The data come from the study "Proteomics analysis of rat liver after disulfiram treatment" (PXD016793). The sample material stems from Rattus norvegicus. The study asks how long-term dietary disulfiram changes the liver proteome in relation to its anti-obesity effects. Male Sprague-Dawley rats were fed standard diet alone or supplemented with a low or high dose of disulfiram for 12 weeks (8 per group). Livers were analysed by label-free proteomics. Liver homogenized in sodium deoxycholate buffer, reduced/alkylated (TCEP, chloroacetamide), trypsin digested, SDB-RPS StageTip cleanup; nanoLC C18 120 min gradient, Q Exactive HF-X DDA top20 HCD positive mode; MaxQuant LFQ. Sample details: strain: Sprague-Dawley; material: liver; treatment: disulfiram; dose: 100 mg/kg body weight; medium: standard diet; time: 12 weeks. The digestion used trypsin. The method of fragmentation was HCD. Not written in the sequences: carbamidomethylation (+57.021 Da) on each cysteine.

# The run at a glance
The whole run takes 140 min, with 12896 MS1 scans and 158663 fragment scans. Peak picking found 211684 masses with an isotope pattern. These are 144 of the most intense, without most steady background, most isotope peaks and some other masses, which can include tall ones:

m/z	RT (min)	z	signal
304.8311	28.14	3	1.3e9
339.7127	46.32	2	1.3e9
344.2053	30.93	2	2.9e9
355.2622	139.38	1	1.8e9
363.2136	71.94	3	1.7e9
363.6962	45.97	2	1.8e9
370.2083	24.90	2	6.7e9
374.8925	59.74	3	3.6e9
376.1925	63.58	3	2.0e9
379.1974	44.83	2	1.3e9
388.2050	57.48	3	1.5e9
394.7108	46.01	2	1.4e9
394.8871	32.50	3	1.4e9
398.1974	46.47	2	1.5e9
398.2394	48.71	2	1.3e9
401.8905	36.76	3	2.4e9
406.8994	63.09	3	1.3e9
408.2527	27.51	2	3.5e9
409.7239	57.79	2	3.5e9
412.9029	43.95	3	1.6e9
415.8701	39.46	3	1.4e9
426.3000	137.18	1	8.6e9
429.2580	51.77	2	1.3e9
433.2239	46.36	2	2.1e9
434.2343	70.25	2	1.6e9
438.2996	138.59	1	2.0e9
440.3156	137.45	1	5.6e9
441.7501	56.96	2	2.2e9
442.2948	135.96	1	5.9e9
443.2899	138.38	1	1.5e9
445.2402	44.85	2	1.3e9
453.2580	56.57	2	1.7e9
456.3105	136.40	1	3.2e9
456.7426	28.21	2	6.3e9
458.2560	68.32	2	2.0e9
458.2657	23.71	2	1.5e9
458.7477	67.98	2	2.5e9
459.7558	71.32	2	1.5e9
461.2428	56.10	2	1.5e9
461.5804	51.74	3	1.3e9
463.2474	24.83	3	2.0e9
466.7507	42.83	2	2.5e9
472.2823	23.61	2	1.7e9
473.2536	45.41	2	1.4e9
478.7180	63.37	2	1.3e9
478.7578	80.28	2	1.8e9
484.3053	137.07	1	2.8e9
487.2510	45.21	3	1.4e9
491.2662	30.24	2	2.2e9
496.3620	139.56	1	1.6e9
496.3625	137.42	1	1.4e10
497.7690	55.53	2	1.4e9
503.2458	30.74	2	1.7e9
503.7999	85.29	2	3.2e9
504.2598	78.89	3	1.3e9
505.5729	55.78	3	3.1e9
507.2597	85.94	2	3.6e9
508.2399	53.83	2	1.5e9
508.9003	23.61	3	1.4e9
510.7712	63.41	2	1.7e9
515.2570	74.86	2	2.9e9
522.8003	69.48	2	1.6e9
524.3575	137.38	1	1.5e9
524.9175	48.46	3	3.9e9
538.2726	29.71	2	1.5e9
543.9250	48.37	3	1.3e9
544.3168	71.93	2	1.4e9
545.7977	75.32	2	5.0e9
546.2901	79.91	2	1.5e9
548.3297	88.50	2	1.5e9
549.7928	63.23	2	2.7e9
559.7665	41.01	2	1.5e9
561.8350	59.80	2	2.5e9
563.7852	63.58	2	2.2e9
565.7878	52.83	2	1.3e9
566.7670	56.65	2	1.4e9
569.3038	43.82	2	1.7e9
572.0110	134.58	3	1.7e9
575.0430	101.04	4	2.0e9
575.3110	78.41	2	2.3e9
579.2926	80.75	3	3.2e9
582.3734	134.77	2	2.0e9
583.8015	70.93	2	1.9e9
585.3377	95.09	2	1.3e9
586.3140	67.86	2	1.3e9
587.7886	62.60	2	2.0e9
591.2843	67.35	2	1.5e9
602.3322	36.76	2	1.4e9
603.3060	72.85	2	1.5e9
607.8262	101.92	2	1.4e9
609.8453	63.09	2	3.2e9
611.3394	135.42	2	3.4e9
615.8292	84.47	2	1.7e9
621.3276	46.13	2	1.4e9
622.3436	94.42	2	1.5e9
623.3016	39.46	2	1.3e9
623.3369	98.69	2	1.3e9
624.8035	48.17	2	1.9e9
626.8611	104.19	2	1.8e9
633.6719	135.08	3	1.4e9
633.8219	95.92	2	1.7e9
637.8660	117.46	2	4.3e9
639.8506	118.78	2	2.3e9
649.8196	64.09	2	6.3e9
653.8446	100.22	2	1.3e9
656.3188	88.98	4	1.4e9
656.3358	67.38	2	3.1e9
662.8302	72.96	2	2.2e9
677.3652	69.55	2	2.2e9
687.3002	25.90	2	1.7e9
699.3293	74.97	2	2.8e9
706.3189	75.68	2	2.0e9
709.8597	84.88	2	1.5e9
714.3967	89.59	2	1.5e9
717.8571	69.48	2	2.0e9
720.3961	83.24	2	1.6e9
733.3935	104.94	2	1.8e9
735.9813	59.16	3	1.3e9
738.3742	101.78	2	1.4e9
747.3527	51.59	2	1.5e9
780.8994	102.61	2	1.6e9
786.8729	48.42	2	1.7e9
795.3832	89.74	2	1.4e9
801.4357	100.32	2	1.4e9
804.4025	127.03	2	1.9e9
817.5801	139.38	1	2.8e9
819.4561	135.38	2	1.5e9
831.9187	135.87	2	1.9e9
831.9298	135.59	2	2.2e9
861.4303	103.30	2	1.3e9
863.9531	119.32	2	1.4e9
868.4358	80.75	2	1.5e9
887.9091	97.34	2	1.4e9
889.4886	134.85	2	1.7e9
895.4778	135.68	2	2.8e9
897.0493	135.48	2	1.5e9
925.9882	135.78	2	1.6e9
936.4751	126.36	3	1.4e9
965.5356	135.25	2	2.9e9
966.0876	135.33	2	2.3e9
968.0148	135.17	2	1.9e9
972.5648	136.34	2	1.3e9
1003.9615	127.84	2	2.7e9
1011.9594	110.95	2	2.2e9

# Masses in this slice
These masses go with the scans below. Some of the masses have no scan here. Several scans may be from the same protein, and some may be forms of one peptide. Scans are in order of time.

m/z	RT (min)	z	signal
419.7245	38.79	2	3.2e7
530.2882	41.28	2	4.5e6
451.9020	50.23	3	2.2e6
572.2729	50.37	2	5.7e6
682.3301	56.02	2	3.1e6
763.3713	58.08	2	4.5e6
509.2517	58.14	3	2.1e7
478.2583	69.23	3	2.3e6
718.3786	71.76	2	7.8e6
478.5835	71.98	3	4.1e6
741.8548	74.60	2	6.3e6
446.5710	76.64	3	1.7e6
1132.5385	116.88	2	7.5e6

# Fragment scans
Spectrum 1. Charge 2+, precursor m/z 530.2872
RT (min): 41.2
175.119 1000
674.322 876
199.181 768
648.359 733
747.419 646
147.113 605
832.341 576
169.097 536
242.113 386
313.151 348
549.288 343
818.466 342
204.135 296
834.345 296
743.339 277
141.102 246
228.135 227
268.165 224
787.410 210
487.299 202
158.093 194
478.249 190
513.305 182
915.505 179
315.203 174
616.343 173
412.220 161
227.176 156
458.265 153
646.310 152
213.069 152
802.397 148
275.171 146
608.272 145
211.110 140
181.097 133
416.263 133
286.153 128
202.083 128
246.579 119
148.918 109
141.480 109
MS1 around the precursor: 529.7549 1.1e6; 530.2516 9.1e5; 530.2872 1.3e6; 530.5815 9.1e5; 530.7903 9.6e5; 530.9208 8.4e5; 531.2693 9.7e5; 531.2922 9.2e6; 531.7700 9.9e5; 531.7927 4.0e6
Candidates, best first:
- SGPAVVATTEK (firm, 99%)
Source protein: Ferrochelatase (Fech, A0A8I6GEM4)
Fragment ions: 147.113 -> y1+ | 242.113 -> b3+ | 268.165 -> int PAV | 313.151 -> b4+ | 412.220 -> b5+ | 458.265 -> y9++ | 478.249 -> y4+ | 549.288 -> y5+ | 648.359 -> y6+ | 747.419 -> y7+ | 818.466 -> y8+ | 915.505 -> y9+

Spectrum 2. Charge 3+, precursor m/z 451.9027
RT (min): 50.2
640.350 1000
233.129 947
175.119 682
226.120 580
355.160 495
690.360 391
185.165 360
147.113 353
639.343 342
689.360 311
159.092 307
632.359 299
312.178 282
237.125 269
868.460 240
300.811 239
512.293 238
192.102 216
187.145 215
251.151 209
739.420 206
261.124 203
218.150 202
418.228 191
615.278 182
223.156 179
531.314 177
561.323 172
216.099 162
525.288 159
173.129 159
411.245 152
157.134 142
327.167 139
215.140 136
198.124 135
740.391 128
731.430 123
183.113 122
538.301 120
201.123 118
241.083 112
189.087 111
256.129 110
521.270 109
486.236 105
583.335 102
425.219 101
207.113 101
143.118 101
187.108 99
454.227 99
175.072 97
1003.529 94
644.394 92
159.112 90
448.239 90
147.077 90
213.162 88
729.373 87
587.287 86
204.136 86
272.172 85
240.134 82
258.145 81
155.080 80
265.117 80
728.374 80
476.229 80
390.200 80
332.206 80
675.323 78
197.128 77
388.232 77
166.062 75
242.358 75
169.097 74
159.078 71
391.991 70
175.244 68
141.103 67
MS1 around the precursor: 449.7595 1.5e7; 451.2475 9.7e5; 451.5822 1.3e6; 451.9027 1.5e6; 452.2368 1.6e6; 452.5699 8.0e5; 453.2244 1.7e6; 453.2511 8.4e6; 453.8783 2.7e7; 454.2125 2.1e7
Candidates, best first:
- PYPQEVGATVHR (firm, 99%)
Source protein: Ferrochelatase (Fech, A0A8I6GEM4)
Fragment ions: 175.119 -> y1+ | 233.129 -> a2+ | 261.124 -> b2+ | 312.178 -> y2+ | 355.160 -> int PQE | 411.245 -> y3+ | 454.227 -> int PQEV | 486.236 -> b4+ | 512.293 -> y4+ | 583.335 -> y5+ | 615.278 -> b5+ | 640.350 -> y6+ | 739.420 -> y7+ | 868.460 -> y8+

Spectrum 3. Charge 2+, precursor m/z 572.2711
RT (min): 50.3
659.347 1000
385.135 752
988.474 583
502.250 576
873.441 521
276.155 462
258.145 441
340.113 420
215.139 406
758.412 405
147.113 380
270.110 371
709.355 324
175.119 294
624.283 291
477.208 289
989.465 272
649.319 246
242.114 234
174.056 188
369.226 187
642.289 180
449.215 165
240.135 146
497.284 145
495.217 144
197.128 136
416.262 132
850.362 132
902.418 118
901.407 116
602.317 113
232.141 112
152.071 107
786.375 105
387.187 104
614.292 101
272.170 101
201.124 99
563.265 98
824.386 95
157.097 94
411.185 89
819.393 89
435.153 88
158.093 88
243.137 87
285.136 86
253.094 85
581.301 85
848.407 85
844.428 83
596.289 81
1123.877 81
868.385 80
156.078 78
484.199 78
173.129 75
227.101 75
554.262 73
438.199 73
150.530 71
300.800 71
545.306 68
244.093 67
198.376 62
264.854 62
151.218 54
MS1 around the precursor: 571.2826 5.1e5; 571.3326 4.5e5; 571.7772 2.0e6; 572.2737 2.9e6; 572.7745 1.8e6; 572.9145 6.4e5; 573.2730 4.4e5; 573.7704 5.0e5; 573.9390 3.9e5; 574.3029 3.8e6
Candidates, best first:
- ELDHFPEEK (firm, 99%)
Source protein: Ferrochelatase (Fech, A0A8I6GEM4)
Fragment ions: 147.113 -> y1+ | 215.139 -> a2+ | 243.137 -> b2+ | 258.145 -> y2-H2O+ | 276.155 -> y2+ | 387.187 -> y3-H2O+ | 477.208 -> b4-H2O+ | 495.217 -> b4+ | 502.250 -> y4+ | 563.265 -> parent-H2O++ | 614.292 -> a5+ | 624.283 -> b5-H2O+ | 642.289 -> b5+ | 649.319 -> y5+ | 786.375 -> y6+ | 868.385 -> b7+ | 901.407 -> y7+ | 902.418 -> y7+ 13C

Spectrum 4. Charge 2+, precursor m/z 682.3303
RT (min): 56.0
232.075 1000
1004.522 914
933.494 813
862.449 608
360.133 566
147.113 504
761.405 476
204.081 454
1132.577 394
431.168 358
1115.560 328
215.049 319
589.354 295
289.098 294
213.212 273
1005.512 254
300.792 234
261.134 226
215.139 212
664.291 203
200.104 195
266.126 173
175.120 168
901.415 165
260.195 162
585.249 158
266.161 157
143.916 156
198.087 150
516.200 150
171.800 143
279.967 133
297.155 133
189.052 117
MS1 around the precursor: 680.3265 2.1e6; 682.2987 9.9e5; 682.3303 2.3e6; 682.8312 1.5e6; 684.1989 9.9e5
Candidates, best first:
- ACQAATGDSELLK (firm, 99%)
Source protein: Talin 2 (Tln2, D3ZA84)
Fragment ions: 147.113 -> y1+ | 200.104 -> int QA | 204.081 -> a2+ | 232.075 -> b2+ | 260.195 -> y2+ | 289.098 -> int CQ | 360.133 -> b3+ | 431.168 -> b4+ | 585.249 -> b6-H2O+ | 589.354 -> y5+ | 761.405 -> y7+ | 862.449 -> y8+ | 933.494 -> y9+ | 1004.522 -> y10+ | 1115.560 -> y11-NH3+ | 1132.577 -> y11+

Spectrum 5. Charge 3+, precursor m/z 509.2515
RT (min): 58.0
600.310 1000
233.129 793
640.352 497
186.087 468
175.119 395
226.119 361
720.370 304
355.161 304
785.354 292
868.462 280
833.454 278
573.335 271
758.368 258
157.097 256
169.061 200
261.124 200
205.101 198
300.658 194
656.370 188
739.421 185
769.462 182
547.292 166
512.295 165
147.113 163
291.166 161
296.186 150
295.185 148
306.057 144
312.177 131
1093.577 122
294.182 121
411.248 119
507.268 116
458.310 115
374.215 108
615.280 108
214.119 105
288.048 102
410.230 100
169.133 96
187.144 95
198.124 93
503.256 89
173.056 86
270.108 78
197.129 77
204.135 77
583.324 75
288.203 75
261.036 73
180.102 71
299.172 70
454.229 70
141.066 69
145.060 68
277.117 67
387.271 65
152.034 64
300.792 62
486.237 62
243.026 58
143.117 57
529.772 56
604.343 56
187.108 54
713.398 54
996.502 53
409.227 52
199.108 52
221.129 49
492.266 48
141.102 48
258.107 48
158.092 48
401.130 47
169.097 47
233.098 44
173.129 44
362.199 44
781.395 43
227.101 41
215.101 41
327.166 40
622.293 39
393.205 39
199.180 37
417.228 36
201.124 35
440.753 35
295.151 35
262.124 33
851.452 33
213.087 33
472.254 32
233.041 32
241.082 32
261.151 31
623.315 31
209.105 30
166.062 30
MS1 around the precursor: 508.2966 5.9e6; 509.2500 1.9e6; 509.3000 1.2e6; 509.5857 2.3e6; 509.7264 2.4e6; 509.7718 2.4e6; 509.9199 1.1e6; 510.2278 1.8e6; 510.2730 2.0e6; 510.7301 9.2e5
Against scan 2, the neutral mass is about 172.05 Da heavier. Recurring here: scan 2's y1+, y2+, y3+, y4+, y6+, y7+ and y8+.
Candidates, best first:
- GDPYPQEVGATVHR (firm, 99%)
Source protein: Ferrochelatase (Fech, A0A8I6GEM4)
Fragment ions: 145.060 -> a2+ | 158.092 -> y1-NH3+ | 173.056 -> b2+ | 175.119 -> y1+ | 270.108 -> b3+ | 295.151 -> y2-NH3+ | 312.177 -> y2+ | 355.161 -> int PQE | 411.248 -> y3+ | 454.229 -> int PQEV | 486.237 -> int PYPQ | 512.295 -> y4+ | 547.292 -> y10++ | 615.280 -> int PYPQE | 640.352 -> y6+ | 739.421 -> y7+ | 868.462 -> y8+ | 1093.577 -> y10+
Looks chimeric with: GQIM(ox)DAVIR (2+, m/z 509.77): 186.087 -> b2+ | 288.203 -> y2+ | 299.172 -> b3+ | 387.271 -> y3+ | 458.310 -> y4+ | 573.335 -> y5+ | 720.370 -> y6+ | 833.454 -> y7+

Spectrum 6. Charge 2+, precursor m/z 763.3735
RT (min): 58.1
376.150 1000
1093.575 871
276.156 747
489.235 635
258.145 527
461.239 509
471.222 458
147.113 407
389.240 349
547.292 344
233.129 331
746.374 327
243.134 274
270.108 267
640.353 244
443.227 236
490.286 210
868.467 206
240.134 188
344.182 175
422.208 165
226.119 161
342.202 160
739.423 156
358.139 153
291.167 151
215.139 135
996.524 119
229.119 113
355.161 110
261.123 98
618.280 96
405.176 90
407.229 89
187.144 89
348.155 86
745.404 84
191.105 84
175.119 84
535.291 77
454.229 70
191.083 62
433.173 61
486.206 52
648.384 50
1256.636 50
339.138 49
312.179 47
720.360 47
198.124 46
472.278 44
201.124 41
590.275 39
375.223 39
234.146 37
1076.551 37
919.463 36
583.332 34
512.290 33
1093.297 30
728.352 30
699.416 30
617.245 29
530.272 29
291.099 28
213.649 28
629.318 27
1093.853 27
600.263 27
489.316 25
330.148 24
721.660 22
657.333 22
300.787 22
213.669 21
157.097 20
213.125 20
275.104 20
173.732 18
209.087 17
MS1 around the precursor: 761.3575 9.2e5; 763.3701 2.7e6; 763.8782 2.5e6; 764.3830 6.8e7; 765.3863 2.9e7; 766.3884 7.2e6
The same neutral mass as scan 5, at another charge and at about the same time. The peaks in common include scan 5's y1+, y2+, y4+, y6+, y7+, y8+, y10+ and y10++.
Candidates, best first:
- GDPYPQEVGATVHR (firm, 99%)
Source protein: Ferrochelatase (Fech, A0A8I6GEM4)
Fragment ions: 175.119 -> y1+ | 270.108 -> b3+ | 312.179 -> y2+ | 355.161 -> int PQE | 376.150 -> int DPY | 405.176 -> a4+ | 433.173 -> b4+ | 454.229 -> int PQEV | 512.290 -> y4+ | 547.292 -> y10++ | 583.332 -> y5+ | 640.353 -> y6+ | 739.423 -> y7+ | 868.467 -> y8+ | 996.524 -> y9+ | 1076.551 -> y10-NH3+ | 1093.575 -> y10+ | 1256.636 -> y11+

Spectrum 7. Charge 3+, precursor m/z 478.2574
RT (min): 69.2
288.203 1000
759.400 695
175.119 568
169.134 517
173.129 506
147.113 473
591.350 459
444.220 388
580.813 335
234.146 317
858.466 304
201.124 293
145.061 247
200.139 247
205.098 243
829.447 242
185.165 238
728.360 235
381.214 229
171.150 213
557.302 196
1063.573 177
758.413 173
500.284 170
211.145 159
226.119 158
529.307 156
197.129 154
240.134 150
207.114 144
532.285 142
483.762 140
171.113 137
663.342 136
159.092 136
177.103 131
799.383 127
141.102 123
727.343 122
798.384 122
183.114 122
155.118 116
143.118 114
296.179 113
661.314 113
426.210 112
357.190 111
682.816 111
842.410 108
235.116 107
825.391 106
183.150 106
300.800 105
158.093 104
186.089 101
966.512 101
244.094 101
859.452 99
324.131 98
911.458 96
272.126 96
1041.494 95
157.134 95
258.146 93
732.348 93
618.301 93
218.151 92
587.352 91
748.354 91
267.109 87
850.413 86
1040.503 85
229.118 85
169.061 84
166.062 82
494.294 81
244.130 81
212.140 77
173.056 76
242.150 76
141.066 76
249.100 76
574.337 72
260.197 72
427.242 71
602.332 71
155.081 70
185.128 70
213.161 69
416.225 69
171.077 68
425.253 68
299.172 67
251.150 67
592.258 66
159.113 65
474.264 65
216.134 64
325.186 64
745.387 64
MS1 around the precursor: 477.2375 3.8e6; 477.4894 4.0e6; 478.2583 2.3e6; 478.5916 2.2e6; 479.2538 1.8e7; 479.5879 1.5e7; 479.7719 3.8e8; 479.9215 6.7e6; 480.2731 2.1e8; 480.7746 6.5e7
Candidates, best first:
- RAESLNGNPLFSK (firm, 99%)
Source protein: Ferrochelatase (Fech, A0A8I6GEM4)
Fragment ions: 147.113 -> y1+ | 216.134 -> y2-H2O+ | 234.146 -> y2+ | 296.179 -> y5++ | 357.190 -> b3+ | 381.214 -> y3+ | 416.225 -> a4+ | 426.210 -> b4-H2O+ | 444.220 -> b4+ | 494.294 -> y4+ | 529.307 -> a5+ | 557.302 -> b5+ | 591.350 -> y5+ | 728.360 -> b7+ | 745.387 -> y7-NH3+ | 825.391 -> b8-NH3+ | 842.410 -> b8+

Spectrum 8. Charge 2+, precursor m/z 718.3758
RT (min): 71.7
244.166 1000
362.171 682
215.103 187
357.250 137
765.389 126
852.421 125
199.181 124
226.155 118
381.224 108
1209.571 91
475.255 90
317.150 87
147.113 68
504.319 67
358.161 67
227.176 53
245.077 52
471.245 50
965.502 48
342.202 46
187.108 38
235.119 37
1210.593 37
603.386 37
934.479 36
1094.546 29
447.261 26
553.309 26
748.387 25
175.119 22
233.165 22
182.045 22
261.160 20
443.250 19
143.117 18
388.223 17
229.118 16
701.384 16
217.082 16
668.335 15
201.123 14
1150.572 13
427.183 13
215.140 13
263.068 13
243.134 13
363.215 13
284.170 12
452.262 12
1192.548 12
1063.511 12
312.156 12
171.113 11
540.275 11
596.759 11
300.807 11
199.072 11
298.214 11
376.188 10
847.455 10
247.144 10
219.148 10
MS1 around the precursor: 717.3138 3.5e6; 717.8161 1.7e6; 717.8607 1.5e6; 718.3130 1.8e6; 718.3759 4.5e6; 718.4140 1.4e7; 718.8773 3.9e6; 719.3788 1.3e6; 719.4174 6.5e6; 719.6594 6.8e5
Candidates, best first:
- LLDELSPDTAPHK (firm, 99%)
Source protein: Ferrochelatase (Fech, A0A8I6GEM4)
Fragment ions: 147.113 -> y1+ | 199.181 -> a2+ | 227.176 -> b2+ | 284.170 -> y2+ | 342.202 -> b3+ | 358.161 -> int LDE | 363.215 -> y3-H2O+ | 381.224 -> y3+ | 443.250 -> a4+ | 452.262 -> y4+ | 471.245 -> b4+ | 553.309 -> y5+ | 668.335 -> y6+ | 765.389 -> y7+ | 852.421 -> y8+ | 965.502 -> y9+ | 1094.546 -> y10+ | 1192.548 -> y11-NH3+ | 1209.571 -> y11+

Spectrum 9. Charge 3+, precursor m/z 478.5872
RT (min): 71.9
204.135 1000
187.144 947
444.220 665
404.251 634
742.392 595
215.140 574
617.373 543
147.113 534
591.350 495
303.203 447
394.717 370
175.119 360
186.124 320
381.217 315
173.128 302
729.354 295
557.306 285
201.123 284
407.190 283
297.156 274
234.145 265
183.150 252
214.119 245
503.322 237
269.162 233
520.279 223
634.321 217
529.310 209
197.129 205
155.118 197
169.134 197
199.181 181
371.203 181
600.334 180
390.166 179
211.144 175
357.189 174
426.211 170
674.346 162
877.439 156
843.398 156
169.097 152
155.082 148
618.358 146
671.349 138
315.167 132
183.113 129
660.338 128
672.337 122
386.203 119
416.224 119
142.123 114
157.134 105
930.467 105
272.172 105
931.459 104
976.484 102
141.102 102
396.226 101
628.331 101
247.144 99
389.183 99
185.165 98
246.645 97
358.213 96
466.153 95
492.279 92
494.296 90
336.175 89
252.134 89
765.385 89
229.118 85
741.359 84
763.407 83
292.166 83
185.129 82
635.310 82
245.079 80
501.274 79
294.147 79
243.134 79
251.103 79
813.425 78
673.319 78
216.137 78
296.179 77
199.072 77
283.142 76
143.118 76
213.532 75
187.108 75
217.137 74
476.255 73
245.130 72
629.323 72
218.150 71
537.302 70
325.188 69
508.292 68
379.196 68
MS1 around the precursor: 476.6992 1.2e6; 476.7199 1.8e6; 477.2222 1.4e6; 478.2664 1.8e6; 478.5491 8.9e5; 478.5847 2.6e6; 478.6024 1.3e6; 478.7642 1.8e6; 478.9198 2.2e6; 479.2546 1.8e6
Against scan 7, the neutral mass is about 0.99 Da heavier. Shared peaks include scan 7's b4+, b5+, y1+, y2+, y3+, y4+, y5+ and y5++. Moved by the same mass: scan 7's b7+ to 729.354, b8+ to 843.398.
Candidates, best first:
- RAESLN(deam)GNPLFSK (good, 90%)
- RAESLNGN(deam)PLFSK (speculative, 10%)
Source protein: Ferrochelatase (Fech, A0A8I6GEM4)
Fragment ions for the first candidate: 147.113 -> y1+ | 216.137 -> y2-H2O+ | 234.145 -> y2+ | 296.179 -> y5++ | 325.188 -> int NPL | 357.189 -> b3+ | 358.213 -> int PLF | 381.217 -> y3+ | 416.224 -> a4+ | 426.211 -> b4-H2O+ | 444.220 -> b4+ | 494.296 -> y4+ | 529.310 -> a5+ | 557.306 -> b5+ | 591.350 -> y5+ | 635.310 -> b12-H2O++ | 672.337 -> b6+ | 729.354 -> b7+ | 843.398 -> b8+ | 877.439 -> y8+

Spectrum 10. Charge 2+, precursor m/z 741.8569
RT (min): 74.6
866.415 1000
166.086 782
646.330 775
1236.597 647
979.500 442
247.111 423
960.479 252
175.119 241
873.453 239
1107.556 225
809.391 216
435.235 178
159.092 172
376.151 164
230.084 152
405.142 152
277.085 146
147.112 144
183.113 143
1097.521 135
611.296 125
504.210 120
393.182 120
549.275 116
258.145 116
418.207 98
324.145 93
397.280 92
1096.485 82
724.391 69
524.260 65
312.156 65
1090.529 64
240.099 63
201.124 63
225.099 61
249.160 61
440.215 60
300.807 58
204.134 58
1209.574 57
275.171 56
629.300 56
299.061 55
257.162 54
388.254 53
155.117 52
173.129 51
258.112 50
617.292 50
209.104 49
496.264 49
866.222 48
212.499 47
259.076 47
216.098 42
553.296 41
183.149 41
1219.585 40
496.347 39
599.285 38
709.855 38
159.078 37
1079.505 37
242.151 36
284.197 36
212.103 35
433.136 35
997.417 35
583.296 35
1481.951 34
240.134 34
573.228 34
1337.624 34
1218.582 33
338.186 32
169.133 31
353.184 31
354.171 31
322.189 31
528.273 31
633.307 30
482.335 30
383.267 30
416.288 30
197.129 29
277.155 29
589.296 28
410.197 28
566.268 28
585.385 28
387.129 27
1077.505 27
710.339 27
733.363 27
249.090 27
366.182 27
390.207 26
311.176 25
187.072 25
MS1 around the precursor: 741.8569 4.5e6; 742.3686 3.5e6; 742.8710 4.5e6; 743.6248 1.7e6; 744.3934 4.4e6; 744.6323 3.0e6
Candidates, best first:
- VM(ox)EQLGYPNPYR (firm, 99%)
Source protein: Ferrochelatase (Fech, A0A8I6GEM4)
Fragment ions: 175.119 -> y1+ | 183.113 -> b2-CH4SO+ | 212.103 -> int PN | 242.151 -> int QL | 247.111 -> b2+ | 249.090 -> int M(ox)E-CO | 259.076 -> int M(ox)E-H2O | 277.085 -> int M(ox)E | 312.156 -> b3-CH4SO+ | 338.186 -> y2+ | 376.151 -> b3+ | 405.142 -> int M(ox)EQ | 418.207 -> y3-NH3+ | 435.235 -> y3+ | 440.215 -> b4-CH4SO+ | 504.210 -> b4+ | 549.275 -> y4+ | 553.296 -> b5-CH4SO+ | 599.285 -> b5-H2O+ | 617.292 -> b5+ | 629.300 -> y5-NH3+ | 646.330 -> y5+ | 709.855 -> parent-CH4SO++ | 809.391 -> y6+ | 866.415 -> y7+ | 979.500 -> y8+ | 1090.529 -> y9-NH3+ | 1107.556 -> y9+ | 1218.582 -> y10-H2O+ | 1219.585 -> y10-NH3+ | 1236.597 -> y10+
Looks chimeric with: VTWHSPCEVLQK (2+, m/z 742.37): 147.112 -> y1+ | 201.124 -> b2+ | 275.171 -> y2+ | 388.254 -> y3+ | 524.260 -> b4+ | 611.296 -> b5+ | 873.453 -> y7+ | 960.479 -> y8+ | 997.417 -> b8+ | 1096.485 -> b9+ | 1209.574 -> b10+ | 1337.624 -> b11+

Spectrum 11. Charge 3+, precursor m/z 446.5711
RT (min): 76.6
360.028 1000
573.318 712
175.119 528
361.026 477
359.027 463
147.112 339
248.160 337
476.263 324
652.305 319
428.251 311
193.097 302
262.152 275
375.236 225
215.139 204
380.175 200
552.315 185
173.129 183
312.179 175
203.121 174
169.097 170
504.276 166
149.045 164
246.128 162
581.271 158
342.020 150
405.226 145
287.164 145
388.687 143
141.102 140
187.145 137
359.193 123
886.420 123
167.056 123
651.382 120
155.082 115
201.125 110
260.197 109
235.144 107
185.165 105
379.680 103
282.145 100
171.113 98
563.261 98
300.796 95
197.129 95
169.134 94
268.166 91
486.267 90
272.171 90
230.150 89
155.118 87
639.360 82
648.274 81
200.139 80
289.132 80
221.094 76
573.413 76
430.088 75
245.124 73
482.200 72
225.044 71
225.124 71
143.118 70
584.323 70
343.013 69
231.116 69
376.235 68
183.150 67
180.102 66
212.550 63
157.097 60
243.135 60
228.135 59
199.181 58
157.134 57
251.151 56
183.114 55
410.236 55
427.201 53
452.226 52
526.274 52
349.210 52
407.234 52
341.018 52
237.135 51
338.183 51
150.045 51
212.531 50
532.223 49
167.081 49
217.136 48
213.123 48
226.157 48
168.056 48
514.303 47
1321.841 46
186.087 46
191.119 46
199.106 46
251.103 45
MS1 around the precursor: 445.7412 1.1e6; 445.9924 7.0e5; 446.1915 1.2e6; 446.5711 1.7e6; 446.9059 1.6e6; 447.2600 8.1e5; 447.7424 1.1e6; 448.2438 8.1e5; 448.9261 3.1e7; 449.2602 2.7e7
Candidates, best first:
- AEHGSVALPAVMR (firm, 99%)
Source protein: Talin 2 (Tln2, D3ZA84)
Fragment ions: 175.119 -> y1+ | 203.121 -> y3++ | 268.166 -> int PAV | 287.164 -> y5++ | 289.132 -> y2-NH3+ | 405.226 -> y3+ | 476.263 -> y4+ | 482.200 -> b5+ | 563.261 -> b6-H2O+ | 573.318 -> y5+ | 581.271 -> b6+ | 652.305 -> b7+

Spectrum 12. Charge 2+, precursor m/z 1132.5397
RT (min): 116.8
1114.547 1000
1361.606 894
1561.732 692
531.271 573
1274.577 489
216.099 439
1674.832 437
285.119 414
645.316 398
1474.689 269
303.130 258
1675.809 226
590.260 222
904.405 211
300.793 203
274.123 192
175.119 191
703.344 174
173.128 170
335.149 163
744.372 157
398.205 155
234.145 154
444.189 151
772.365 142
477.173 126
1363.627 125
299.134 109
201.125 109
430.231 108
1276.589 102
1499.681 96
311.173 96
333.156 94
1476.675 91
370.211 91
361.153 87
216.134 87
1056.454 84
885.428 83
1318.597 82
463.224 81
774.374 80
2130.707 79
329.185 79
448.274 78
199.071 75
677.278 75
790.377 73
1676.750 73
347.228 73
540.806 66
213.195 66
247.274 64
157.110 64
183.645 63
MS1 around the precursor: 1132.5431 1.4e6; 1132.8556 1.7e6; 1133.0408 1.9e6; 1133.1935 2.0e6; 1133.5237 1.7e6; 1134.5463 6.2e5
Candidates, best first:
- LCSTQLSLSCPLCVNPVCR (firm, 99%)
Source protein: Ferrochelatase (Fech, A0A8I6GEM4)
Fragment ions: 157.110 -> y1-H2O+ | 173.128 -> int LS-CO | 175.119 -> y1+ | 201.125 -> int LS | 274.123 -> b2+ | 311.173 -> int VNP | 333.156 -> a3+ | 335.149 -> y2+ | 361.153 -> b3+ | 430.231 -> int STQL | 444.189 -> b4-H2O+ | 477.173 -> int CSTQ | 531.271 -> y4+ | 590.260 -> b5+ | 645.316 -> y5+ | 703.344 -> b6+ | 744.372 -> y6+ | 772.365 -> b7-H2O+ | 790.377 -> b7+ | 904.405 -> y7+ | 1114.547 -> y9+ | 1274.577 -> y10+ | 1361.606 -> y11+ | 1474.689 -> y12+ | 1561.732 -> y13+ | 1674.832 -> y14+

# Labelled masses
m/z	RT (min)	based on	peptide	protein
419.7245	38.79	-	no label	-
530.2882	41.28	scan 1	SGPAVVATTEK	Fech
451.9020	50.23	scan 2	PYPQEVGATVHR	Fech
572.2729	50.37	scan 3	ELDHFPEEK	Fech
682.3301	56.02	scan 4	ACQAATGDSELLK	Tln2
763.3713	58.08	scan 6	GDPYPQEVGATVHR	Fech
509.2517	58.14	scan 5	GDPYPQEVGATVHR	Fech
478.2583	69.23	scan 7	RAESLNGNPLFSK	Fech
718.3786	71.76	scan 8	LLDELSPDTAPHK	Fech
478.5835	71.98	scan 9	RAESLN(deam)GNPLFSK (site uncertain)	Fech
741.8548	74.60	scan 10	VM(ox)EQLGYPNPYR	Fech
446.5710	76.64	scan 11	AEHGSVALPAVMR	Tln2
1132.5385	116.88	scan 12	LCSTQLSLSCPLCVNPVCR	Fech

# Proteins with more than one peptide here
- Scans 1, 2, 3, 5, 6, 7, 8, 9, 10 and 12: 8 peptides of Ferrochelatase (Fech, A0A8I6GEM4). These scans cover residues 69-79, 176-188, 274-282, 303-328, 397-409 and 424-442 of its 453 residues.
- Scans 4 and 11: 2 peptides of Talin 2 (Tln2, D3ZA84). These scans cover residues 447-459 and 758-770 of its 2559 residues.